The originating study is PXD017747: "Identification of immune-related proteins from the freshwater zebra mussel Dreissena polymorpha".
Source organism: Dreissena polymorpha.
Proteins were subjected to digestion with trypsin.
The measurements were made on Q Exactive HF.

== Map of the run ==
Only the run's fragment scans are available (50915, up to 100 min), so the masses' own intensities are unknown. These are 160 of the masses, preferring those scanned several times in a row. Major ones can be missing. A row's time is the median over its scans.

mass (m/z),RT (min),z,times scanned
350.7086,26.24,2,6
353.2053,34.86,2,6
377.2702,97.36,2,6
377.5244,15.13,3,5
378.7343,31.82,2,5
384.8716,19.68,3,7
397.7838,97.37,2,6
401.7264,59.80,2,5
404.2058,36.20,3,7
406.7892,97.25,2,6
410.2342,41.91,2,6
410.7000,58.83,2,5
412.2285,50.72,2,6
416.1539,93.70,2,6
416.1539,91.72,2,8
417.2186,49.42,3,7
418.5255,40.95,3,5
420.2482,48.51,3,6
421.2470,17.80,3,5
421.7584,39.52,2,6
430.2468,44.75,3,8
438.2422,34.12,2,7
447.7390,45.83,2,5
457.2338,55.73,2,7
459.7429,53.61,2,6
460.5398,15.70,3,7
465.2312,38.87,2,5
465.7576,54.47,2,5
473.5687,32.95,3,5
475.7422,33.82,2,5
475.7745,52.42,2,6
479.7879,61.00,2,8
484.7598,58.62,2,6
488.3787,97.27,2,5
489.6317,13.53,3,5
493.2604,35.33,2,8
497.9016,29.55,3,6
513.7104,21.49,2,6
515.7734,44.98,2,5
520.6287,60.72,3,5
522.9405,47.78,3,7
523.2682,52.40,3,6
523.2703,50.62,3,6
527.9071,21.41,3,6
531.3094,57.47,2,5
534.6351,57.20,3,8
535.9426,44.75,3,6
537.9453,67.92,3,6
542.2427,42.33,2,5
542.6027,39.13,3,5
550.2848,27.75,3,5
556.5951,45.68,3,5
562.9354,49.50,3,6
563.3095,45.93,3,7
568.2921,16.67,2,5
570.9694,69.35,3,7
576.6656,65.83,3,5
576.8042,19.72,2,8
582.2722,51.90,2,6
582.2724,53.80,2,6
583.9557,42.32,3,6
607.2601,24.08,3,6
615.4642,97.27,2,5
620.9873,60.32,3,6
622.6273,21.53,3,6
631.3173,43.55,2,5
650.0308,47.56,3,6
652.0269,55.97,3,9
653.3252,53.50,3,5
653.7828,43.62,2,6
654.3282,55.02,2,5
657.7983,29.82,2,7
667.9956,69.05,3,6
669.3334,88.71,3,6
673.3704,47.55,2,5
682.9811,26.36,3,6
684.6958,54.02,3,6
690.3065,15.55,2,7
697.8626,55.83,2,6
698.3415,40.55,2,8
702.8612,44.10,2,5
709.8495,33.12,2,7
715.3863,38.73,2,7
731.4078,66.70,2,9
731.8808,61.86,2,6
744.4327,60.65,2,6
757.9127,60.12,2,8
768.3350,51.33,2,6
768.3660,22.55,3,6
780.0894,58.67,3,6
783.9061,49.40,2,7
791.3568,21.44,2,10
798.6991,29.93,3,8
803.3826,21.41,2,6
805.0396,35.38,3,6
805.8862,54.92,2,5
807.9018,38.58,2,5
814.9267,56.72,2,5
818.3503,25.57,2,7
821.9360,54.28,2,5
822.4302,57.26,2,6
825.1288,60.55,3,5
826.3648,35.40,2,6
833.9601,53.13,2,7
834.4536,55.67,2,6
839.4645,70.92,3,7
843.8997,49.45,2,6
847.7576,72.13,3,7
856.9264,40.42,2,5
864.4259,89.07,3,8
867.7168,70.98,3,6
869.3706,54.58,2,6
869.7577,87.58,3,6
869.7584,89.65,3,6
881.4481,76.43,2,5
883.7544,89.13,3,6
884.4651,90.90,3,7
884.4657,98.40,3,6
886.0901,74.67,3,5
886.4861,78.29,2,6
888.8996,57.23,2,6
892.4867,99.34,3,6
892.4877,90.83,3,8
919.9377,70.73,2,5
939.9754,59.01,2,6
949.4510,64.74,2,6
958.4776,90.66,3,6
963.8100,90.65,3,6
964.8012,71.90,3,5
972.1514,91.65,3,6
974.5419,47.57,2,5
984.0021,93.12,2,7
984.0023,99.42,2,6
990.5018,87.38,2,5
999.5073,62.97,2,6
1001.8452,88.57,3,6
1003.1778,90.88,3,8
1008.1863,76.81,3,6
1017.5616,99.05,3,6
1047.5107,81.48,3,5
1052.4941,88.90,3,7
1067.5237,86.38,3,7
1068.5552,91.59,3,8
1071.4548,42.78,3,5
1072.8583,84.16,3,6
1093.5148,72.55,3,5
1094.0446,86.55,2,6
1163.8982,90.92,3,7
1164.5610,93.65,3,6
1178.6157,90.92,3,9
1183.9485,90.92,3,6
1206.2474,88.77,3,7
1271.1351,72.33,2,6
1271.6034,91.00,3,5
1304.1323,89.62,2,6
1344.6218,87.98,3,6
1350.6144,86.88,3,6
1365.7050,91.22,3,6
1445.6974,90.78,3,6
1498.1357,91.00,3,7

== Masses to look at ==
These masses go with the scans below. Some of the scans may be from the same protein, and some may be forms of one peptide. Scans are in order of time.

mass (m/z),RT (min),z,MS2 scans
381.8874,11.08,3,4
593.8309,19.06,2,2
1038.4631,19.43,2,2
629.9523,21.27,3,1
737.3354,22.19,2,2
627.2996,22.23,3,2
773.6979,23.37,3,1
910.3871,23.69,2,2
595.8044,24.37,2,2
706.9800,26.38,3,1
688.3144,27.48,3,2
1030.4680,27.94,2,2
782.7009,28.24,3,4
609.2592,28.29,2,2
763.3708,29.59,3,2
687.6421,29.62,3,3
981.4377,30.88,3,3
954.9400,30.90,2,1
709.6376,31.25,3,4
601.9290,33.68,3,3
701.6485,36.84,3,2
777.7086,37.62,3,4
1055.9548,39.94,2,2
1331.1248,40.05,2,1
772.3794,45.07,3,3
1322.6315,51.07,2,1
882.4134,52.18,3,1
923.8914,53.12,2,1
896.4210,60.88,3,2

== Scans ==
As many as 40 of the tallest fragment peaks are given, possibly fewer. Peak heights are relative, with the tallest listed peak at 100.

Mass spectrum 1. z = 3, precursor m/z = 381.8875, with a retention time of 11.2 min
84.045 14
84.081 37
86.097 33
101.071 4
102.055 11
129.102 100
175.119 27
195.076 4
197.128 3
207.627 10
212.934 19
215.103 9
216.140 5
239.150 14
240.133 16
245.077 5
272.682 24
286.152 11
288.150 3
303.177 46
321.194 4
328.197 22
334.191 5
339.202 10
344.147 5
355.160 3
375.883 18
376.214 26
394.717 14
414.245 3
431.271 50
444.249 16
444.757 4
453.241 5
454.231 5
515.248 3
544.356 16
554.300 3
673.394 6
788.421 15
Peak labels: 175.119 -> y1, 303.177 -> y2, 431.271 -> y3, 216.140 -> y3++, 544.356 -> y4, 272.682 -> y4++, 673.394 -> y5, 788.421 -> y6, 394.717 -> y6++, 444.249 -> y7++, 286.152 -> y2-NH3, 414.245 -> y3-NH3, 207.627 -> y3-NH3++, 328.197 -> y5-H2O++, 239.150 -> b2-H2O, 240.133 -> b2-NH3, 339.202 -> b3-NH3, 453.241 -> b4-H2O, 454.231 -> b4-NH3, 101.071 -> a1, 375.883 -> prec-H2O+++, 376.214 -> prec-NH3+++, 215.103 -> int(VD), 245.077 -> int(DE), 344.147 -> int(VDE), 84.045 -> imm. E-H2O, 84.081 -> imm. K-NH3, 86.097 -> imm. L/I, 102.055 -> imm. E
Leading candidate: QKVDELKQR (secure)

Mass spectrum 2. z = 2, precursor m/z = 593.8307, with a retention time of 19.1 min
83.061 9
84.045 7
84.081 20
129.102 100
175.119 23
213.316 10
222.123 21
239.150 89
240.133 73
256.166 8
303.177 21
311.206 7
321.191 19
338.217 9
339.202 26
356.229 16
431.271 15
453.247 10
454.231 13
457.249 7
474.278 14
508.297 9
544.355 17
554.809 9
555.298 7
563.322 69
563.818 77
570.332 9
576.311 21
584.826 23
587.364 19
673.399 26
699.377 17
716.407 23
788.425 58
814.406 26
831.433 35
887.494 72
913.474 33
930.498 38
Compared with scan 1, the neutral mass is about 43.01 Da heavier. Recurring here: that scan's y1 and y2. Shifted by that mass: that scan's y3 to 474.278, y4 to 587.364, y5 to 716.407, y6 to 831.433.
Peak labels: 175.119 -> y1, 303.177 -> y2, 474.278 -> y3, 587.364 -> y4, 716.407 -> y5, 831.433 -> y6, 930.498 -> y7, 356.229 -> b3, 457.249 -> y3-NH3, 570.332 -> y4-NH3, 699.377 -> y5-NH3, 814.406 -> y6-NH3, 913.474 -> y7-NH3, 239.150 -> b2-H2O, 240.133 -> b2-NH3, 338.217 -> b3-H2O, 339.202 -> b3-NH3, 453.247 -> b4-H2O, 454.231 -> b4-NH3, 584.826 -> prec-H2O++, 84.045 -> imm. E-H2O, 84.081 -> imm. K-NH3
Leading candidate: QKVDELK[+43.0058]QR (probable)

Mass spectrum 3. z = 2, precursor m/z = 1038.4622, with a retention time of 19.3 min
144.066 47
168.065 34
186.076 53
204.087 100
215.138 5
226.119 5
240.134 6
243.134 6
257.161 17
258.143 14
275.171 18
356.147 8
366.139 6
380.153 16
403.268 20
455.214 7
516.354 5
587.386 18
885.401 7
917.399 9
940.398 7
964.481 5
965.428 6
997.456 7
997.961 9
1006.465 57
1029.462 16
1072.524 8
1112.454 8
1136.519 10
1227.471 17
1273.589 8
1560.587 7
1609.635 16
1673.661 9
Peak labels: 275.171 -> y2, 403.268 -> y3, 516.354 -> y4, 587.386 -> y5, 964.481 -> y8, 1136.519 -> y10, 1273.589 -> y11, 917.399 -> y16++, 243.134 -> b2, 940.398 -> b8, 1112.454 -> b10, 1227.471 -> b11, 1560.587 -> b14, 1673.661 -> b15, 965.428 -> b17++, 257.161 -> y2-H2O, 258.143 -> y2-NH3, 1072.524 -> y10-CH4SO, 885.401 -> y16-CH4SO++, 215.138 -> a2, 1006.465 -> prec-CH4SO++, 1029.462 -> prec-H2O++
Leading candidate: LESQEDTHGDDM[+15.9949]DALKQK (secure)

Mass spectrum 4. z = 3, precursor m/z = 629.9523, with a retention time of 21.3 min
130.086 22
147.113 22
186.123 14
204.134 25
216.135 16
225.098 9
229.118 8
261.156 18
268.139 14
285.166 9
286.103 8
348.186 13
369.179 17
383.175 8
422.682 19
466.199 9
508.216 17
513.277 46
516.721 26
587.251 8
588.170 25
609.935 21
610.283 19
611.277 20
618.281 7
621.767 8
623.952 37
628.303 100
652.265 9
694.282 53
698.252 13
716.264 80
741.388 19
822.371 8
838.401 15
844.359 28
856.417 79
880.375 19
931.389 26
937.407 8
Peak labels: 147.113 -> y1, 204.134 -> y2, 261.156 -> y3, 348.186 -> y4, 508.216 -> y5, 716.264 -> y7, 844.359 -> y8, 422.682 -> y8++, 931.389 -> y9, 466.199 -> y9++, 516.721 -> y10++, 285.166 -> b2, 513.277 -> b4, 628.303 -> b5, 741.388 -> b6, 856.417 -> b7, 130.086 -> y1-NH3, 186.123 -> y2-H2O, 698.252 -> y7-H2O, 621.767 -> y12-H2O++, 268.139 -> b2-NH3, 611.277 -> b5-NH3, 838.401 -> b7-H2O, 623.952 -> prec-H2O+++, 216.135 -> int(SK), 229.118 -> int(LD)
Leading candidate: QRLDDLDTSKGEC[+57.0215]SGGK with a sodium ion in place of a proton (+21.982 Da) (unlocalised) (probable)

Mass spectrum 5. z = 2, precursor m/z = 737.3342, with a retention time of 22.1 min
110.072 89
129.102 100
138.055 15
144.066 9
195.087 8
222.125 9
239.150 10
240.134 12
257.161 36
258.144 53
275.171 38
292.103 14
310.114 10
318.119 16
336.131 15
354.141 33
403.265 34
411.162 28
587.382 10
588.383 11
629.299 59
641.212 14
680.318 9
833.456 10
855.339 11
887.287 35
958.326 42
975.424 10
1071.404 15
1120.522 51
Compared with scan 3, this peptide measures about 602.26 Da lighter. The peaks in common include scan 3's y2, y3 and y5. Shifted by that mass: scan 3's b14 to 958.326 (b9 here), b15 to 1071.404 (b10 here).
Peak labels: 275.171 -> y2, 403.265 -> y3, 587.382 -> y5, 833.456 -> y7, 1120.522 -> y10, 629.299 -> y11++, 354.141 -> b3, 411.162 -> b4, 641.212 -> b6, 887.287 -> b8, 958.326 -> b9, 1071.404 -> b10, 129.102 -> y1-H2O, 257.161 -> y2-H2O, 258.144 -> y2-NH3, 336.131 -> b3-H2O, 195.087 -> int(HG), 310.114 -> int(HGD), 110.072 -> imm. H
Leading candidate: DTHGDDMDALKQK (secure)

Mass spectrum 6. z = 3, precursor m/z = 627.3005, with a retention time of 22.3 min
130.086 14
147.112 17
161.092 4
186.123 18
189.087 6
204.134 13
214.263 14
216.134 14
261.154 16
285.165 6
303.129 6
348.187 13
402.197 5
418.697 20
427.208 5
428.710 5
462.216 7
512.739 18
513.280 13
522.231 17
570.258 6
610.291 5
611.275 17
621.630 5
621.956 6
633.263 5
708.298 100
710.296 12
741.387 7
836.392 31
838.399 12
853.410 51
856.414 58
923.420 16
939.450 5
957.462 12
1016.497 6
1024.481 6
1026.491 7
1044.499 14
Relative to scan 4, this peptide measures about 7.96 Da lighter. Recurring here: that scan's b2, b4, b6, b7, y1, y2, y3 and y4. Shifted by that mass, divided by the ion's charge: scan 4's y7 to 708.298, y8 to 836.392, y8++ to 418.697, y9 to 923.420, y9++ to 462.216.
Peak labels: 147.112 -> y1, 204.134 -> y2, 261.154 -> y3, 348.187 -> y4, 522.231 -> y5, 708.298 -> y7, 836.392 -> y8, 418.697 -> y8++, 923.420 -> y9, 462.216 -> y9++, 1024.481 -> y10, 512.739 -> y10++, 570.258 -> y11++, 285.165 -> b2, 513.280 -> b4, 741.387 -> b6, 856.414 -> b7, 428.710 -> b7++, 957.462 -> b8, 1044.499 -> b9, 130.086 -> y1-NH3, 186.123 -> y2-H2O, 633.263 -> y6-H2O, 610.291 -> b5-H2O, 611.275 -> b5-NH3, 838.399 -> b7-H2O, 939.450 -> b8-H2O, 1026.491 -> b9-H2O, 1016.497 -> a9, 621.630 -> prec-NH3+++, 161.092 -> int(TS-CO), 189.087 -> int(TS), 216.134 -> int(SK), 402.197 -> int(SKGE)
Leading candidate: QRLDDLDTSKGEC[+71.0371]SGGK (probable)

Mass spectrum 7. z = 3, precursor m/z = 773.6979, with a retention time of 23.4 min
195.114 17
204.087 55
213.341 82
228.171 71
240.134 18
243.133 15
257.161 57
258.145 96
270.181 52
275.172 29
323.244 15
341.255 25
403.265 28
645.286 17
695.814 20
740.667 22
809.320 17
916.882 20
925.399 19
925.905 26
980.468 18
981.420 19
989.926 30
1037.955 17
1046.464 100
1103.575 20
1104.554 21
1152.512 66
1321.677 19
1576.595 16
Peak labels: 275.172 -> y2, 403.265 -> y3, 980.468 -> y8, 1152.512 -> y10, 645.286 -> y11++, 695.814 -> y12++, 925.399 -> y16++, 989.926 -> y17++, 1046.464 -> y18++, 228.171 -> b2, 341.255 -> b3, 257.161 -> y2-H2O, 258.145 -> y2-NH3, 916.882 -> y16-NH3++, 981.420 -> y17-NH3++, 1037.955 -> y18-NH3++, 323.244 -> b3-H2O, 243.133 -> int(LE), 925.905 -> y16++ iso1
Leading candidate: VKLESQEDTHGDDM[+31.9898]DALKQK (outside chance)

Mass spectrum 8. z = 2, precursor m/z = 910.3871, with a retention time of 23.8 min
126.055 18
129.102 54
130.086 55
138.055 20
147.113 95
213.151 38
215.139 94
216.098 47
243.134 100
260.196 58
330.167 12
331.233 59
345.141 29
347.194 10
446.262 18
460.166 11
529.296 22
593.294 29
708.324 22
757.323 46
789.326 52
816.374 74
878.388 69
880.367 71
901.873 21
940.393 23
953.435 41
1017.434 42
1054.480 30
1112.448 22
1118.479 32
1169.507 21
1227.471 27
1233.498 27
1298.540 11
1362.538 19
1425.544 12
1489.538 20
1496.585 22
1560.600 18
Relative to scan 3, this peptide measures about 256.15 Da lighter. The peaks in common include that scan's b2, b8, b10, b11 and b14. Moved by the same mass: scan 3's y3 to 147.113 (y1 here), y4 to 260.196 (y2 here), y5 to 331.233 (y3 here), y8 to 708.324 (y6 here), y10 to 880.367 (y8 here).
Peak labels: 147.113 -> y1, 260.196 -> y2, 331.233 -> y3, 446.262 -> y4, 593.294 -> y5, 708.324 -> y6, 880.367 -> y8, 1017.434 -> y9, 1118.479 -> y10, 1233.498 -> y11, 1362.538 -> y12, 789.326 -> y14++, 243.134 -> b2, 330.167 -> b3, 940.393 -> b8, 1112.448 -> b10, 1227.471 -> b11, 1489.538 -> b13, 1560.600 -> b14, 129.102 -> y1-H2O, 130.086 -> y1-NH3, 529.296 -> y5-CH4SO, 816.374 -> y8-CH4SO, 953.435 -> y9-CH4SO, 1054.480 -> y10-CH4SO, 1169.507 -> y11-CH4SO, 757.323 -> y14-CH4SO++, 1425.544 -> b13-CH4SO, 1496.585 -> b14-CH4SO, 215.139 -> a2, 878.388 -> prec-CH4SO++, 901.873 -> prec-NH3++, 216.098 -> int(SQ), 345.141 -> int(ESQ), 460.166 -> int(SQED)
Leading candidate: LESQEDTHGDDM[+15.9949]DALK (secure)

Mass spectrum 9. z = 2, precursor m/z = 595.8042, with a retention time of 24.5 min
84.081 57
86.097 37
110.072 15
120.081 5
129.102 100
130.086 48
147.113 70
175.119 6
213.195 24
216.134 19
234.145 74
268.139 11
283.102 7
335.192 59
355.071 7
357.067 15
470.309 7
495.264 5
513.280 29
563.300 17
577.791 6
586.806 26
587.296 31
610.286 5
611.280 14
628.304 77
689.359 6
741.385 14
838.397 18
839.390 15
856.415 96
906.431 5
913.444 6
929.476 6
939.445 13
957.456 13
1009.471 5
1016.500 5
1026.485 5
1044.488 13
Against scan 6, this peptide measures about 689.29 Da lighter. Shared peaks include scan 6's b4, b6, b7, b8, b9 and y1. Shifted by that mass: that scan's y10 to 335.192 (y3 here).
Peak labels: 147.113 -> y1, 234.145 -> y2, 335.192 -> y3, 563.300 -> y5, 906.431 -> y8, 513.280 -> b4, 628.304 -> b5, 741.385 -> b6, 856.415 -> b7, 957.456 -> b8, 1044.488 -> b9, 129.102 -> y1-H2O, 130.086 -> y1-NH3, 216.134 -> y2-H2O, 268.139 -> b2-NH3, 495.264 -> b4-H2O, 610.286 -> b5-H2O, 611.280 -> b5-NH3, 838.397 -> b7-H2O, 839.390 -> b7-NH3, 939.445 -> b8-H2O, 1026.485 -> b9-H2O, 1016.500 -> a9, 586.806 -> prec-H2O++, 587.296 -> prec-NH3++, 84.081 -> imm. K-NH3, 86.097 -> imm. L/I
Leading candidate: QRLDDLDTSK (secure)

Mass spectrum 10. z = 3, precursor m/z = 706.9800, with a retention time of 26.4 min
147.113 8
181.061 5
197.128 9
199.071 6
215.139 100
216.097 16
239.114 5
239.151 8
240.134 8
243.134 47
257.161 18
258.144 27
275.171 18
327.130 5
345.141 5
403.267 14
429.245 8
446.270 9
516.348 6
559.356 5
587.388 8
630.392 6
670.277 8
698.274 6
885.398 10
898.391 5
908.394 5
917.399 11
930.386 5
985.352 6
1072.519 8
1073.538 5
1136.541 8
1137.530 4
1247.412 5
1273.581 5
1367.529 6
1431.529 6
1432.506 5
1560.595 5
Peak labels: none
Leading candidate: unknown

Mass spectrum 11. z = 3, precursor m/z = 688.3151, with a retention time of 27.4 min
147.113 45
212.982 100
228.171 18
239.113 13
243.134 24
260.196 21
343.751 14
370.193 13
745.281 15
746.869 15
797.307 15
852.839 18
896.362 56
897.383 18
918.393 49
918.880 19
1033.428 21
Peak labels: 147.113 -> y1, 260.196 -> y2, 896.362 -> y8, 1033.428 -> y9, 797.307 -> y14++, 918.393 -> y16++, 228.171 -> b2, 745.281 -> y13-NH3++, 852.839 -> y15-H2O++, 239.113 -> int(TH), 243.134 -> int(LE)
Leading candidate: VKLESQEDTHGDDM[+31.9898]DALK (outside chance)

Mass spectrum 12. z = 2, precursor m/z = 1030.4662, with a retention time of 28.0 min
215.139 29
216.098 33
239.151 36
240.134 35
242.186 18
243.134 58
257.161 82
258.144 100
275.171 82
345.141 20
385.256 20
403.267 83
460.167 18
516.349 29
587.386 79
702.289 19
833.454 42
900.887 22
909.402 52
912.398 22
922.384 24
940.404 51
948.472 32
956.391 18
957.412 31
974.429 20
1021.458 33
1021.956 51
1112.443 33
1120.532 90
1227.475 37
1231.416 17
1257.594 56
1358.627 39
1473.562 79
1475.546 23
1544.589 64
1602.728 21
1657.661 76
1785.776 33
Relative to scan 3, this peptide measures about 15.99 Da lighter. Recurring here: that scan's b2, b8, b10, b11, y2, y3, y4 and y5. Shifted by that mass, divided by the ion's charge: scan 3's b14 to 1544.589, b15 to 1657.661, b17++ to 957.412, y8 to 948.472, y10 to 1120.532.
Peak labels: 275.171 -> y2, 403.267 -> y3, 516.349 -> y4, 587.386 -> y5, 833.454 -> y7, 948.472 -> y8, 1120.532 -> y10, 1257.594 -> y11, 1358.627 -> y12, 909.402 -> y16++, 243.134 -> b2, 702.289 -> b6, 940.404 -> b8, 1112.443 -> b10, 1227.475 -> b11, 1473.562 -> b13, 1544.589 -> b14, 1657.661 -> b15, 1785.776 -> b16, 957.412 -> b17++, 257.161 -> y2-H2O, 258.144 -> y2-NH3, 385.256 -> y3-H2O, 900.887 -> y16-NH3++, 922.384 -> b8-H2O, 215.139 -> a2, 1021.458 -> prec-H2O++, 1021.956 -> prec-NH3++, 216.098 -> int(SQ), 242.186 -> int(LK), 345.141 -> int(ESQ), 460.167 -> int(SQED)
Leading candidate: LESQEDTHGDDMDALKQK (secure)

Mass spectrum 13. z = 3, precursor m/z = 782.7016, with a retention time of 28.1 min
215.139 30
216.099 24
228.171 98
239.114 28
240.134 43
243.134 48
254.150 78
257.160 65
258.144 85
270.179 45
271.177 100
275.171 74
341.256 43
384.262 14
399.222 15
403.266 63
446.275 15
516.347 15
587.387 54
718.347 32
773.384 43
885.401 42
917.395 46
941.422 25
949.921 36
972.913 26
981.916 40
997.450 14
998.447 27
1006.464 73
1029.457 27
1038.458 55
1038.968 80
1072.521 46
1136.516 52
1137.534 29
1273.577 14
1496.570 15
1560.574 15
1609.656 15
Peak labels: 275.171 -> y2, 403.266 -> y3, 516.347 -> y4, 587.387 -> y5, 1136.516 -> y10, 1273.577 -> y11, 917.395 -> y16++, 981.916 -> y17++, 1038.458 -> y18++, 271.177 -> b2, 384.262 -> b3, 257.160 -> b4++, 258.144 -> y2-NH3, 1072.521 -> y10-CH4SO, 885.401 -> y16-CH4SO++, 949.921 -> y17-CH4SO++, 972.913 -> y17-H2O++, 1006.464 -> y18-CH4SO++, 1029.457 -> y18-H2O++, 254.150 -> b2-NH3, 215.139 -> int(LE-CO), 216.099 -> int(SQ), 239.114 -> int(TH), 243.134 -> int(LE), 1038.968 -> y18++ iso1
Leading candidate: VK[+43.0058]LESQEDTHGDDM[+15.9949]DALKQK (outside chance)

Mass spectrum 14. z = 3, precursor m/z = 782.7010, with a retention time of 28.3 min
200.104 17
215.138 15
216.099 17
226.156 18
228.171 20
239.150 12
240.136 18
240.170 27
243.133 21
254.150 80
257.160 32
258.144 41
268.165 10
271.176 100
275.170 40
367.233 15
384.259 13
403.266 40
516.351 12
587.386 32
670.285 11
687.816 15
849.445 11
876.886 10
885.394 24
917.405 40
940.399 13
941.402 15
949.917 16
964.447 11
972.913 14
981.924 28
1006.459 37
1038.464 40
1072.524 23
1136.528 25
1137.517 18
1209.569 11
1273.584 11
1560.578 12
Compared with scan 3, the neutral mass is about 270.17 Da heavier. The peaks in common include scan 3's y2, y3, y4, y5, y10, y11 and y16++.
Peak labels: 275.170 -> y2, 403.266 -> y3, 516.351 -> y4, 587.386 -> y5, 849.445 -> y7, 1136.528 -> y10, 1273.584 -> y11, 687.816 -> y12++, 917.405 -> y16++, 981.924 -> y17++, 1038.464 -> y18++, 271.176 -> b2, 384.259 -> b3, 257.160 -> b4++, 258.144 -> y2-NH3, 1072.524 -> y10-CH4SO, 885.394 -> y16-CH4SO++, 949.917 -> y17-CH4SO++, 972.913 -> y17-H2O++, 1006.459 -> y18-CH4SO++, 254.150 -> b2-NH3, 367.233 -> b3-NH3, 215.138 -> int(LE-CO), 216.099 -> int(SQ), 243.133 -> int(LE)
Leading candidate: VK[+43.0058]LESQEDTHGDDM[+15.9949]DALKQK (probable)

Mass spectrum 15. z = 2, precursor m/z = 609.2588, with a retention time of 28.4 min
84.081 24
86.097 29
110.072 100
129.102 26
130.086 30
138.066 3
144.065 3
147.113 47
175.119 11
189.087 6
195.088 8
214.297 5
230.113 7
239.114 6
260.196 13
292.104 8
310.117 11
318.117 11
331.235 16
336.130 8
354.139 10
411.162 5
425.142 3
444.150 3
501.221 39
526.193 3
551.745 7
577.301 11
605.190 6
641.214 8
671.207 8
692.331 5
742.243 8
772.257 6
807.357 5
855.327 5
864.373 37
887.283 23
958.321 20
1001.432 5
Against scan 5, this peptide measures about 256.15 Da lighter. Recurring here: scan 5's b3, b4, b6, b8 and b9. Moved by the same mass, divided by the ion's charge: scan 5's y3 to 147.113 (y1 here), y5 to 331.235 (y3 here), y7 to 577.301 (y5 here), y10 to 864.373 (y8 here), y11++ to 501.221 (y9++ here).
Peak labels: 147.113 -> y1, 260.196 -> y2, 331.235 -> y3, 577.301 -> y5, 692.331 -> y6, 807.357 -> y7, 864.373 -> y8, 1001.432 -> y9, 501.221 -> y9++, 551.745 -> y10++, 354.139 -> b3, 411.162 -> b4, 526.193 -> b5, 641.214 -> b6, 772.257 -> b7, 887.283 -> b8, 444.150 -> b8++, 958.321 -> b9, 129.102 -> y1-H2O, 130.086 -> y1-NH3, 336.130 -> b3-H2O, 189.087 -> a2, 195.088 -> int(HG), 239.114 -> int(TH), 310.117 -> int(HGD), 425.142 -> int(HGDD), 84.081 -> imm. K-NH3, 86.097 -> imm. L/I, 110.072 -> imm. H
Leading candidate: DTHGDDMDALK (secure)

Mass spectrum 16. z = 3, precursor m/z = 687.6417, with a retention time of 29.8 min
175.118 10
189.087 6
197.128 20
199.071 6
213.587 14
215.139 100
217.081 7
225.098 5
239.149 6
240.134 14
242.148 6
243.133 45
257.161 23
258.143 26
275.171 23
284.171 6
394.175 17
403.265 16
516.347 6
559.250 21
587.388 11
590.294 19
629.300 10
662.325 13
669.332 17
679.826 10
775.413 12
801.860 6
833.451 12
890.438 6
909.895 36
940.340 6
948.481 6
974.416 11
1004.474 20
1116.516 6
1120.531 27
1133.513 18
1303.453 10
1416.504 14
Against scan 12, the neutral mass is about 0.99 Da heavier. The peaks in common include scan 12's b2, y2, y3, y4, y5, y7, y8 and y10. Moved by the same mass, divided by the ion's charge: that scan's y16++ to 909.895.
Peak labels: 275.171 -> y2, 403.265 -> y3, 516.347 -> y4, 587.388 -> y5, 833.451 -> y7, 948.481 -> y8, 1120.531 -> y10, 629.300 -> y11++, 679.826 -> y12++, 801.860 -> y14++, 909.895 -> y16++, 974.416 -> y17++, 243.133 -> b2, 257.161 -> y2-H2O, 258.143 -> y2-NH3, 215.139 -> a2, 189.087 -> int(ES-CO), 199.071 -> int(ES-H2O), 217.081 -> int(ES)
Leading candidate: LESQ[+0.9840]EDTHGDDMDALKQK (secure)

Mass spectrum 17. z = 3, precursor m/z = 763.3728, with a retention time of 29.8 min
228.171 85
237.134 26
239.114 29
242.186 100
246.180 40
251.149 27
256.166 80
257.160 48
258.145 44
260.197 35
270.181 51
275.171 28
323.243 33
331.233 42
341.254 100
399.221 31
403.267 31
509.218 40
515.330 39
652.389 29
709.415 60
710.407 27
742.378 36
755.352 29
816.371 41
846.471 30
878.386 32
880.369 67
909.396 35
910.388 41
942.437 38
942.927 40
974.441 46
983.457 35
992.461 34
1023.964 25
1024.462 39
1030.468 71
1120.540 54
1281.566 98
Relative to scan 8, this peptide measures about 468.34 Da heavier. The peaks in common include scan 8's y2, y3 and y8.
Peak labels: 260.197 -> y2, 331.233 -> y3, 880.369 -> y8, 509.218 -> y9++, 910.388 -> y16++, 974.441 -> y17++, 1023.964 -> y18++, 242.186 -> b2, 341.254 -> b3, 816.371 -> y8-CH4SO, 878.386 -> y16-CH4SO++, 942.437 -> y17-CH4SO++, 323.243 -> b3-H2O, 1024.462 -> y18++ iso1
Leading candidate: IKVKLESQEDTHGDDM[+15.9949]DALK (favoured) / VKLESQEDTHGDDMDALKQK with an M+1 precursor (outside chance)
Another sequence also explains some of the peaks.

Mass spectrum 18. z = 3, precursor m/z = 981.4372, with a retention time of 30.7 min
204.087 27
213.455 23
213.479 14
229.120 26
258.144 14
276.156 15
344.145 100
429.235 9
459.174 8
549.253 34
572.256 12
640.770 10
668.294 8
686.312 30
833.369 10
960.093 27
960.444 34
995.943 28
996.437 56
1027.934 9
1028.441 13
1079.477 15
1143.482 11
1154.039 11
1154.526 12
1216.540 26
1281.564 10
Peak labels: 276.156 -> y2, 549.253 -> y5, 686.312 -> y6, 833.369 -> y7, 996.437 -> y8, 1143.482 -> y9, 640.770 -> y10++, 1027.934 -> y18++, 229.120 -> b2, 344.145 -> b3, 572.256 -> b5, 258.144 -> y2-H2O, 668.294 -> y6-H2O, 1079.477 -> y9-CH4SO, 1216.540 -> y10-CH4SO, 995.943 -> y18-CH4SO++, 459.174 -> int(DDLD), 1028.441 -> y18++ iso1
Leading candidate: LDDLDTSKGEC[+57.0215]SGGKVHM[+15.9949]YFHSGEEK (probable)

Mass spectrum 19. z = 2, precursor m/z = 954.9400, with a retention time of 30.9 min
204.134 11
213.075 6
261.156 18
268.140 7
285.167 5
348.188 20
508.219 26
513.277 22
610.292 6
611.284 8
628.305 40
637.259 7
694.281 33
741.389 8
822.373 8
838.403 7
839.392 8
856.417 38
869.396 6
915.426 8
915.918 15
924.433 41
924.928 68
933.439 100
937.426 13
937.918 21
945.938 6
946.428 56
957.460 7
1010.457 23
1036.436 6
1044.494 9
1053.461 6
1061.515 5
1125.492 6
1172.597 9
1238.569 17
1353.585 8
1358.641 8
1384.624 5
Compared with scan 4, this peptide measures about 21.03 Da heavier. The peaks in common include scan 4's b4, b5, b6, b7, y2, y3, y4 and y5.
Peak labels: 204.134 -> y2, 261.156 -> y3, 348.188 -> y4, 508.219 -> y5, 637.259 -> y6, 694.281 -> y7, 1053.461 -> y10, 285.167 -> b2, 513.277 -> b4, 628.305 -> b5, 741.389 -> b6, 856.417 -> b7, 957.460 -> b8, 1044.494 -> b9, 1036.436 -> y10-NH3, 268.140 -> b2-NH3, 610.292 -> b5-H2O, 611.284 -> b5-NH3, 838.403 -> b7-H2O, 839.392 -> b7-NH3, 1384.624 -> b12-NH3, 945.938 -> prec-H2O++, 946.428 -> prec-NH3++
Leading candidate: QRLDDLDTSK[+43.0058]GEC[+57.0215]SGGK (probable)

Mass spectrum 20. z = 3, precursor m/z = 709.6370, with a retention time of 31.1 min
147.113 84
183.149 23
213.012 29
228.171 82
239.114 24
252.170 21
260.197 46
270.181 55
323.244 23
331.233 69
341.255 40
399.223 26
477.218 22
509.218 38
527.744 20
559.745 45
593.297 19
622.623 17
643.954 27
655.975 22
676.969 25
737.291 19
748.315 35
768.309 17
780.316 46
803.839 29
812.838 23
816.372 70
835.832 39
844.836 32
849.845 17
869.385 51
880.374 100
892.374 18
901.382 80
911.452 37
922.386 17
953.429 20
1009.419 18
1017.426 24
Compared with scan 8, the neutral mass is about 307.13 Da heavier. Recurring here: that scan's y1, y2, y3, y5, y8 and y9.
Peak labels: 147.113 -> y1, 260.197 -> y2, 331.233 -> y3, 593.297 -> y5, 880.374 -> y8, 1017.426 -> y9, 509.218 -> y9++, 559.745 -> y10++, 228.171 -> b2, 341.255 -> b3, 1009.419 -> b8, 816.372 -> y8-CH4SO, 953.429 -> y9-CH4SO, 477.218 -> y9-CH4SO++, 527.744 -> y10-CH4SO++, 737.291 -> y13-NH3++, 780.316 -> y14-H3PO4++, 844.836 -> y15-H3PO4++, 901.382 -> y16-H3PO4++, 323.244 -> b3-H2O, 911.452 -> b8-H3PO4, 849.845 -> b15-H3PO4++, 676.969 -> prec-H3PO4+++, 239.114 -> int(TH)
Leading candidate: VKLES[+79.9663]QEDTHGDDM[+15.9949]DALK (probable)

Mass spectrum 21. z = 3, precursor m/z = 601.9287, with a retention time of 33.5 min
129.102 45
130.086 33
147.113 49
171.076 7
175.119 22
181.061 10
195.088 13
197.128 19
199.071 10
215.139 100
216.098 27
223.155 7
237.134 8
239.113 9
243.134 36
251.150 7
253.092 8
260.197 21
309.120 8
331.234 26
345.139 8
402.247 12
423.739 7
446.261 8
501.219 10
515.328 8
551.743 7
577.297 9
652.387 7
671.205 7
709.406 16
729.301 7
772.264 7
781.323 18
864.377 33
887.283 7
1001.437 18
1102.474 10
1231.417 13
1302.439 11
Compared with scan 8, the neutral mass is about 16.00 Da lighter. Recurring here: that scan's b2, y1, y2, y3 and y4. Shifted by that mass, divided by the ion's charge: that scan's y5 to 577.297, y8 to 864.377, y9 to 1001.437, y10 to 1102.474, y14++ to 781.323.
Peak labels: 147.113 -> y1, 260.197 -> y2, 331.234 -> y3, 446.261 -> y4, 577.297 -> y5, 864.377 -> y8, 1001.437 -> y9, 501.219 -> y9++, 1102.474 -> y10, 551.743 -> y10++, 781.323 -> y14++, 243.134 -> b2, 129.102 -> y1-H2O, 130.086 -> y1-NH3, 729.301 -> y13-NH3++, 215.139 -> a2, 195.088 -> int(HG), 216.098 -> int(SQ), 239.113 -> int(TH), 345.139 -> int(ESQ)
Leading candidate: LESQEDTHGDDMDALK (secure)

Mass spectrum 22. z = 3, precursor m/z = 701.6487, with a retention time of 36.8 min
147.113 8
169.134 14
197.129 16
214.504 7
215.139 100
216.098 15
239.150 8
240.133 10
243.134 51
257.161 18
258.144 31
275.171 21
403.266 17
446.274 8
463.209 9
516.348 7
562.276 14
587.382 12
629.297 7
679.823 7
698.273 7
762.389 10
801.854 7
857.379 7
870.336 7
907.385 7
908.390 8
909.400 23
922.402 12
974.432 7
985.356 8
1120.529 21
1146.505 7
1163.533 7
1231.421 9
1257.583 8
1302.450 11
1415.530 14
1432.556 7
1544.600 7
Peak labels: none
Leading candidate: none found

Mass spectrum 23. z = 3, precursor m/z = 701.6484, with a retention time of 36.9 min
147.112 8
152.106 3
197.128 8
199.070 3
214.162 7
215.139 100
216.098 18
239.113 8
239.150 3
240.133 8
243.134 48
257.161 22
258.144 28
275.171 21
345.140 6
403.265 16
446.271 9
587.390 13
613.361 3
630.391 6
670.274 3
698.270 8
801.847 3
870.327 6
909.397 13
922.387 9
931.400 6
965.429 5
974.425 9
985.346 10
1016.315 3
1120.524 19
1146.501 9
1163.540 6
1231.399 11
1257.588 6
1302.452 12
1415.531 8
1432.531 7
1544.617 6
Peak labels: none
Leading candidate: no confident match

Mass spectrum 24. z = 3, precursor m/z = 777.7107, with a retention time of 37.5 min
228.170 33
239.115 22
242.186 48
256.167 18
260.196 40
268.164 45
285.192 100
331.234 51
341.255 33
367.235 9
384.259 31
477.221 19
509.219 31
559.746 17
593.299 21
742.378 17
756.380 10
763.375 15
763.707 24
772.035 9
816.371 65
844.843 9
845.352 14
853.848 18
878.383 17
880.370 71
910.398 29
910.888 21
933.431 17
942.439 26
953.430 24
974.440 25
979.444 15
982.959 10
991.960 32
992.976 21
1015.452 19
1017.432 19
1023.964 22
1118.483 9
Compared with scan 8, the neutral mass is about 511.35 Da heavier. Shared peaks include scan 8's y2, y3, y5, y8, y9 and y10.
Peak labels: 260.196 -> y2, 331.234 -> y3, 593.299 -> y5, 880.370 -> y8, 1017.432 -> y9, 509.219 -> y9++, 1118.483 -> y10, 559.746 -> y10++, 853.848 -> y15++, 910.398 -> y16++, 974.440 -> y17++, 1023.964 -> y18++, 285.192 -> b2, 384.259 -> b3, 242.186 -> y2-H2O, 816.371 -> y8-CH4SO, 953.430 -> y9-CH4SO, 477.221 -> y9-CH4SO++, 844.843 -> y15-H2O++, 878.383 -> y16-CH4SO++, 942.439 -> y17-CH4SO++, 1015.452 -> y18-NH3++, 268.164 -> b2-NH3, 367.235 -> b3-NH3, 991.960 -> b17-H2O++, 756.380 -> prec-CH4SO+++, 772.035 -> prec-NH3+++, 228.170 -> int(VK), 239.115 -> int(TH), 341.255 -> int(VKL), 845.352 -> y15-H2O++ iso1
Leading candidate: IK[+43.0058]VKLESQEDTHGDDM[+15.9949]DALK (uncertain) / [+43.0058]-IKVKLESQEDTHGDDM[+15.9949]DALK (outside chance)
The peaks do not settle the modification site.

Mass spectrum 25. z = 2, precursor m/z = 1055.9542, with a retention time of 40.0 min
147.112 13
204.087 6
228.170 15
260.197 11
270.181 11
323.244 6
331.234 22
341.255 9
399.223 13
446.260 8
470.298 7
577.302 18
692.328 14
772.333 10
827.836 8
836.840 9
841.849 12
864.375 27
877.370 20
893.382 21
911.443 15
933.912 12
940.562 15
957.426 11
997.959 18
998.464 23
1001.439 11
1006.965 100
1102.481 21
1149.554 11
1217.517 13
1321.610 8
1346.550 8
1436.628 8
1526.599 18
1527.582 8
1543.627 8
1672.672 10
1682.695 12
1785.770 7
Compared with scan 20, the neutral mass is about 16.00 Da lighter. Shared peaks include that scan's b2, b3, y1, y2 and y3. Moved by the same mass: scan 20's y5 to 577.302, y8 to 864.375, y9 to 1001.439.
Peak labels: 147.112 -> y1, 260.197 -> y2, 331.234 -> y3, 446.260 -> y4, 577.302 -> y5, 692.328 -> y6, 864.375 -> y8, 1001.439 -> y9, 1102.481 -> y10, 1217.517 -> y11, 1346.550 -> y12, 228.170 -> b2, 341.255 -> b3, 470.298 -> b4, 1543.627 -> y14-H3PO4, 1672.672 -> y15-H3PO4, 836.840 -> y15-H3PO4++, 1785.770 -> y16-H3PO4, 893.382 -> y16-H3PO4++, 957.426 -> y17-H3PO4++, 323.244 -> b3-H2O, 877.370 -> b7-NH3, 911.443 -> b8-H3PO4, 1149.554 -> b10-H3PO4, 1321.610 -> b12-H3PO4, 1436.628 -> b13-H3PO4, 1682.695 -> b15-H3PO4, 841.849 -> b15-H3PO4++, 933.912 -> b17-H3PO4++, 1006.965 -> prec-H3PO4++
Leading candidate: VKLES[+79.9663]QEDTHGDDMDALK (secure)

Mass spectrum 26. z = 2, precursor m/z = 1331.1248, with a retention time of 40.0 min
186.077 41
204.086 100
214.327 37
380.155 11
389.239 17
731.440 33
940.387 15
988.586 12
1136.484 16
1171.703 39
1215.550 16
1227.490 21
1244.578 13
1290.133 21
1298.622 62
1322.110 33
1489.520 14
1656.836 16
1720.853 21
Peak labels: 389.239 -> y3, 731.440 -> y6, 1171.703 -> y10, 1720.853 -> y15, 940.387 -> b8, 1227.490 -> b11, 1489.520 -> b13, 1136.484 -> b20++, 1656.836 -> y15-CH4SO, 1298.622 -> prec-CH4SO++, 1322.110 -> prec-NH3++
Leading candidate: LESQEDTHGDDM[+15.9949]DALKQKVDELK with an M+1 precursor (uncertain)

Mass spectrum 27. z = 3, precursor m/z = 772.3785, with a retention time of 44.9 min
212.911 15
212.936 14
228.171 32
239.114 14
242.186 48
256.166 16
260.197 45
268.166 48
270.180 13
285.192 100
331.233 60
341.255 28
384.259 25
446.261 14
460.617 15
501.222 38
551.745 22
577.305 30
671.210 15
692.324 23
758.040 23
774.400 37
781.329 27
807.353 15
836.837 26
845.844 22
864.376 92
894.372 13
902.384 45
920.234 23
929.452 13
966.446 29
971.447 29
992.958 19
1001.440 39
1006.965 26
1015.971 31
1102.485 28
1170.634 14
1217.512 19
Compared with scan 21, the neutral mass is about 511.35 Da heavier. Shared peaks include scan 21's y4, y5, y8, y9, y9++, y10, y10++ and y14++.
Peak labels: 260.197 -> y2, 331.233 -> y3, 446.261 -> y4, 577.305 -> y5, 692.324 -> y6, 807.353 -> y7, 864.376 -> y8, 1001.440 -> y9, 501.222 -> y9++, 1102.485 -> y10, 551.745 -> y10++, 1217.512 -> y11, 781.329 -> y14++, 845.844 -> y15++, 902.384 -> y16++, 966.446 -> y17++, 1015.971 -> y18++, 285.192 -> b2, 384.259 -> b3, 992.958 -> b17++, 242.186 -> y2-H2O, 836.837 -> y15-H2O++, 1006.965 -> y18-H2O++, 268.166 -> b2-NH3, 228.171 -> int(VK), 239.114 -> int(TH), 341.255 -> int(VKL)
Leading candidate: IK[+43.0058]VKLESQEDTHGDDMDALK (favoured) / [+43.0058]-IKVKLESQEDTHGDDMDALK (outside chance)
The peaks do not settle the modification site.

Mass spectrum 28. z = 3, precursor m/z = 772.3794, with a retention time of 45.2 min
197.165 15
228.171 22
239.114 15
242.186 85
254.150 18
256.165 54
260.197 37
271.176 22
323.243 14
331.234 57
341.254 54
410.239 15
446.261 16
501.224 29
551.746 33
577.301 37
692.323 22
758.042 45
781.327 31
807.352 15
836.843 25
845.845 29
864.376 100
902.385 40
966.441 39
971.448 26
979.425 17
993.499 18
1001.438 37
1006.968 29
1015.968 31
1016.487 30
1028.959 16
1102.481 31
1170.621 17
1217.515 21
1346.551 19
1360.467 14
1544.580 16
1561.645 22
Compared with scan 21, this peptide measures about 511.35 Da heavier. Recurring here: that scan's y4, y5, y8, y9, y9++, y10, y10++ and y14++.
Peak labels: 260.197 -> y2, 331.234 -> y3, 446.261 -> y4, 577.301 -> y5, 692.323 -> y6, 807.352 -> y7, 864.376 -> y8, 1001.438 -> y9, 501.224 -> y9++, 1102.481 -> y10, 551.746 -> y10++, 1217.515 -> y11, 1346.551 -> y12, 1561.645 -> y14, 781.327 -> y14++, 845.845 -> y15++, 902.385 -> y16++, 242.186 -> b2, 341.254 -> b3, 836.843 -> y15-H2O++, 979.425 -> y17-NH3++, 1028.959 -> y18-NH3++, 323.243 -> b3-H2O, 228.171 -> int(KV), 239.114 -> int(TH), 271.176 -> int(VK[+43.0058])
Leading candidate: IKVK[+43.0058]LESQEDTHGDDMDALK (favoured) / IK[+43.0058]VKLESQEDTHGDDMDALK (outside chance)
The peaks do not settle the modification site.

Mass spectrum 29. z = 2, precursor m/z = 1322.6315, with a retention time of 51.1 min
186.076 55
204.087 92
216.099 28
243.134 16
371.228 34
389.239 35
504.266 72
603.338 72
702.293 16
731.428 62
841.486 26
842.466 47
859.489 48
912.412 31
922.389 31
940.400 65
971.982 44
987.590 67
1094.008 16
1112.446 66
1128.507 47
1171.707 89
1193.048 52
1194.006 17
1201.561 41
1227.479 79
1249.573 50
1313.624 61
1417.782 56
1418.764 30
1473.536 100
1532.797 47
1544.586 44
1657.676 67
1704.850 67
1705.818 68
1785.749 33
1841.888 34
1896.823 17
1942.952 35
Against scan 12, this peptide measures about 584.33 Da heavier. The peaks in common include scan 12's b6, b8, b10, b11, b13, b14, b15 and b16. Shifted by that mass, divided by the ion's charge: that scan's b17++ to 1249.573 (b22++ here), y2 to 859.489 (y7 here), y3 to 987.590 (y8 here), y5 to 1171.707 (y10 here), y7 to 1417.782 (y12 here).
Peak labels: 389.239 -> y3, 504.266 -> y4, 603.338 -> y5, 731.428 -> y6, 859.489 -> y7, 987.590 -> y8, 1171.707 -> y10, 1417.782 -> y12, 1532.797 -> y13, 1704.850 -> y15, 1841.888 -> y16, 1942.952 -> y17, 971.982 -> y17++, 1094.008 -> y19++, 1201.561 -> y21++, 243.134 -> b2, 702.293 -> b6, 940.400 -> b8, 1112.446 -> b10, 1227.479 -> b11, 1473.536 -> b13, 1544.586 -> b14, 1657.676 -> b15, 1785.749 -> b16, 1128.507 -> b20++, 1249.573 -> b22++, 371.228 -> y3-H2O, 841.486 -> y7-H2O, 842.466 -> y7-NH3, 922.389 -> b8-H2O, 912.412 -> a8, 1313.624 -> prec-H2O++, 216.099 -> int(SQ)
Leading candidate: LESQEDTHGDDMDALKQKVDELK (probable)

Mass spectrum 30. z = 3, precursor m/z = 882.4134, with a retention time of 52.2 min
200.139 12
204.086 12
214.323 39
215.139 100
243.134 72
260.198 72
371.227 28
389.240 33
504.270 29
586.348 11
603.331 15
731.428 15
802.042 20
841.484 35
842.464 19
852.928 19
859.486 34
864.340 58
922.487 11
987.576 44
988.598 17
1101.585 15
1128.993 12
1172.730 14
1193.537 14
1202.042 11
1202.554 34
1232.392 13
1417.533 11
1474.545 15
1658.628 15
Compared with scan 29, this peptide measures about 0.97 Da heavier. Recurring here: scan 29's b2, y3, y4, y5, y6, y7 and y8. Shifted by that mass, divided by the ion's charge: scan 29's b15 to 1658.628, b20++ to 1128.993, y21++ to 1202.042.
Peak labels: 260.198 -> y2, 389.240 -> y3, 504.270 -> y4, 603.331 -> y5, 731.428 -> y6, 859.486 -> y7, 987.576 -> y8, 586.348 -> y10++, 852.928 -> y15++, 1202.042 -> y21++, 243.134 -> b2, 1474.545 -> b13, 1658.628 -> b15, 1128.993 -> b20++, 1193.537 -> b21++, 371.227 -> y3-H2O, 841.484 -> y7-H2O, 842.464 -> y7-NH3, 215.139 -> a2
Leading candidate: LESQ[+0.9840]EDTHGDDMDALKQKVDELK (favoured)

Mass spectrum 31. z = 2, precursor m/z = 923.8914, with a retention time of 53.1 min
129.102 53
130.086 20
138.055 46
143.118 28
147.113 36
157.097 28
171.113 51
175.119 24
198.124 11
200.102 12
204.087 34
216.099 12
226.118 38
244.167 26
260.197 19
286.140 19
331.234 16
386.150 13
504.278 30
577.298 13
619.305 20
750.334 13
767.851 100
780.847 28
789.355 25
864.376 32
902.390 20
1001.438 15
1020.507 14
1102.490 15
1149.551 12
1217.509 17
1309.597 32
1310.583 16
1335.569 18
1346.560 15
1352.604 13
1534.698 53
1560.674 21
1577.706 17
Compared with scan 21, the neutral mass is about 43.00 Da heavier. Recurring here: scan 21's y1, y2, y3, y5, y8, y9 and y10. Shifted by that mass: that scan's b2 to 286.140.
Peak labels: 147.113 -> y1, 260.197 -> y2, 331.234 -> y3, 577.298 -> y5, 864.376 -> y8, 1001.438 -> y9, 1102.490 -> y10, 1217.509 -> y11, 1346.560 -> y12, 157.097 -> b1, 286.140 -> b2, 130.086 -> y1-NH3, 129.102 -> a1
Leading candidate: [+43.0058]-LESQEDTHGDDMDALK (probable)

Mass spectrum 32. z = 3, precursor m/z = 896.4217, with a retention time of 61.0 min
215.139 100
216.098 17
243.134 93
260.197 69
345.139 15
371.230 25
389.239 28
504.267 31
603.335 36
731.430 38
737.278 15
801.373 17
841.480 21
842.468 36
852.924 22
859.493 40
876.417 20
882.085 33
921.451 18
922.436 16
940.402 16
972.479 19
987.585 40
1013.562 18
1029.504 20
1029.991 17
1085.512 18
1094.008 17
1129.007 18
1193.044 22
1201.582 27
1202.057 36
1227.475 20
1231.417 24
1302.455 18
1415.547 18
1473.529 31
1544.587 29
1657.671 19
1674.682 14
Compared with scan 29, the neutral mass is about 42.99 Da heavier. The peaks in common include that scan's b11, b14, b15, y3, y4, y5, y6 and y7.
Peak labels: 260.197 -> y2, 389.239 -> y3, 504.267 -> y4, 603.335 -> y5, 731.430 -> y6, 859.493 -> y7, 243.134 -> b2, 940.402 -> b8, 1227.475 -> b11, 737.278 -> b13++, 1544.587 -> b14, 1657.671 -> b15, 371.230 -> y3-H2O, 841.480 -> y7-H2O, 842.468 -> y7-NH3, 1013.562 -> y8-NH3, 215.139 -> a2, 216.098 -> int(SQ), 345.139 -> int(ESQ)
Leading candidate: LESQEDTHGDDMDALK[+43.0058]QKVDELK (favoured)

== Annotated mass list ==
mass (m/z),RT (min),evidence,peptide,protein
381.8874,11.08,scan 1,QKVDELKQR,Superoxide dismutase copper/zinc binding domain-containing protein (A0A9D4JL19)
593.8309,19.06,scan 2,QKVDELK[+43.0058]QR,Superoxide dismutase copper/zinc binding domain-containing protein (A0A9D4JL19)
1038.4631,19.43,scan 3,LESQEDTHGDDM[+15.9949]DALKQK,Superoxide dismutase copper/zinc binding domain-containing protein (A0A9D4JL19)
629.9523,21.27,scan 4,QRLDDLDTSKGEC[+57.0215]SGGK + a sodium ion in place of a proton (+21.982 Da) (site open),Superoxide dismutase copper/zinc binding domain-containing protein (A0A9D4JL19)
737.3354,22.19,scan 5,DTHGDDMDALKQK,Superoxide dismutase copper/zinc binding domain-containing protein (A0A9D4JL19)
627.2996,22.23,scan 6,QRLDDLDTSKGEC[+71.0371]SGGK,Superoxide dismutase copper/zinc binding domain-containing protein (A0A9D4JL19)
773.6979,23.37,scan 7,VKLESQEDTHGDDM[+31.9898]DALKQK (only a guess),"Superoxide dismutase copper/zinc binding domain-containing protein (A0A9D4JL19), if the peptide is right"
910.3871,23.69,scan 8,LESQEDTHGDDM[+15.9949]DALK,Superoxide dismutase copper/zinc binding domain-containing protein (A0A9D4JL19)
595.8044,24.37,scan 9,QRLDDLDTSK,Superoxide dismutase copper/zinc binding domain-containing protein (A0A9D4JL19)
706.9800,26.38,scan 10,unknown,-
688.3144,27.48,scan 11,VKLESQEDTHGDDM[+31.9898]DALK (only a guess),"Superoxide dismutase copper/zinc binding domain-containing protein (A0A9D4JL19), if the peptide is right"
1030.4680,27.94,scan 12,LESQEDTHGDDMDALKQK,Superoxide dismutase copper/zinc binding domain-containing protein (A0A9D4JL19)
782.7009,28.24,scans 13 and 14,VK[+43.0058]LESQEDTHGDDM[+15.9949]DALKQK,Superoxide dismutase copper/zinc binding domain-containing protein (A0A9D4JL19)
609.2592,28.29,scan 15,DTHGDDMDALK,Superoxide dismutase copper/zinc binding domain-containing protein (A0A9D4JL19)
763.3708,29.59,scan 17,IKVKLESQEDTHGDDM[+15.9949]DALK (uncertain),"Superoxide dismutase copper/zinc binding domain-containing protein (A0A9D4JL19), if the peptide is right"
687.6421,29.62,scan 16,LESQ[+0.9840]EDTHGDDMDALKQK,Superoxide dismutase copper/zinc binding domain-containing protein (A0A9D4JL19)
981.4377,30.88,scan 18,LDDLDTSKGEC[+57.0215]SGGKVHM[+15.9949]YFHSGEEK,Superoxide dismutase copper/zinc binding domain-containing protein (A0A9D4JL19)
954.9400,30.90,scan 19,QRLDDLDTSK[+43.0058]GEC[+57.0215]SGGK,Superoxide dismutase copper/zinc binding domain-containing protein (A0A9D4JL19)
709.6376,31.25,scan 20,VKLES[+79.9663]QEDTHGDDM[+15.9949]DALK,Superoxide dismutase copper/zinc binding domain-containing protein (A0A9D4JL19)
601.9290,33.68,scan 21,LESQEDTHGDDMDALK,Superoxide dismutase copper/zinc binding domain-containing protein (A0A9D4JL19)
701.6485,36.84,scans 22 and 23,unknown,-
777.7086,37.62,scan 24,IK[+43.0058]VKLESQEDTHGDDM[+15.9949]DALK (site uncertain),Superoxide dismutase copper/zinc binding domain-containing protein (A0A9D4JL19)
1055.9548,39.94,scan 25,VKLES[+79.9663]QEDTHGDDMDALK,Superoxide dismutase copper/zinc binding domain-containing protein (A0A9D4JL19)
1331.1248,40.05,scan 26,LESQEDTHGDDM[+15.9949]DALKQKVDELK with an M+1 precursor (uncertain),"Superoxide dismutase copper/zinc binding domain-containing protein (A0A9D4JL19), if the peptide is right"
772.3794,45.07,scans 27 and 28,IKVK[+43.0058]LESQEDTHGDDMDALK (site uncertain),Superoxide dismutase copper/zinc binding domain-containing protein (A0A9D4JL19)
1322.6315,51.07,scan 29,LESQEDTHGDDMDALKQKVDELK,Superoxide dismutase copper/zinc binding domain-containing protein (A0A9D4JL19)
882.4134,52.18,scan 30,LESQ[+0.9840]EDTHGDDMDALKQKVDELK (uncertain),"Superoxide dismutase copper/zinc binding domain-containing protein (A0A9D4JL19), if the peptide is right"
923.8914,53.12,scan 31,[+43.0058]-LESQEDTHGDDMDALK,Superoxide dismutase copper/zinc binding domain-containing protein (A0A9D4JL19)
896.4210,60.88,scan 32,LESQEDTHGDDMDALK[+43.0058]QKVDELK (uncertain),"Superoxide dismutase copper/zinc binding domain-containing protein (A0A9D4JL19), if the peptide is right"

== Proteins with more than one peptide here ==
- Scans 1, 2, 3, 4, 5, 6, 8, 9, 12, 14, 15, 16, 18, 19, 20, 21, 24, 25, 27, 28, 29 and 31: 12 peptides of Superoxide dismutase copper/zinc binding domain-containing protein (DPMN_117744, A0A9D4JL19). These scans cover residues 34-88 of its 268 residues. Scans 7, 11, 13, 17, 26, 30 and 32 may belong here too.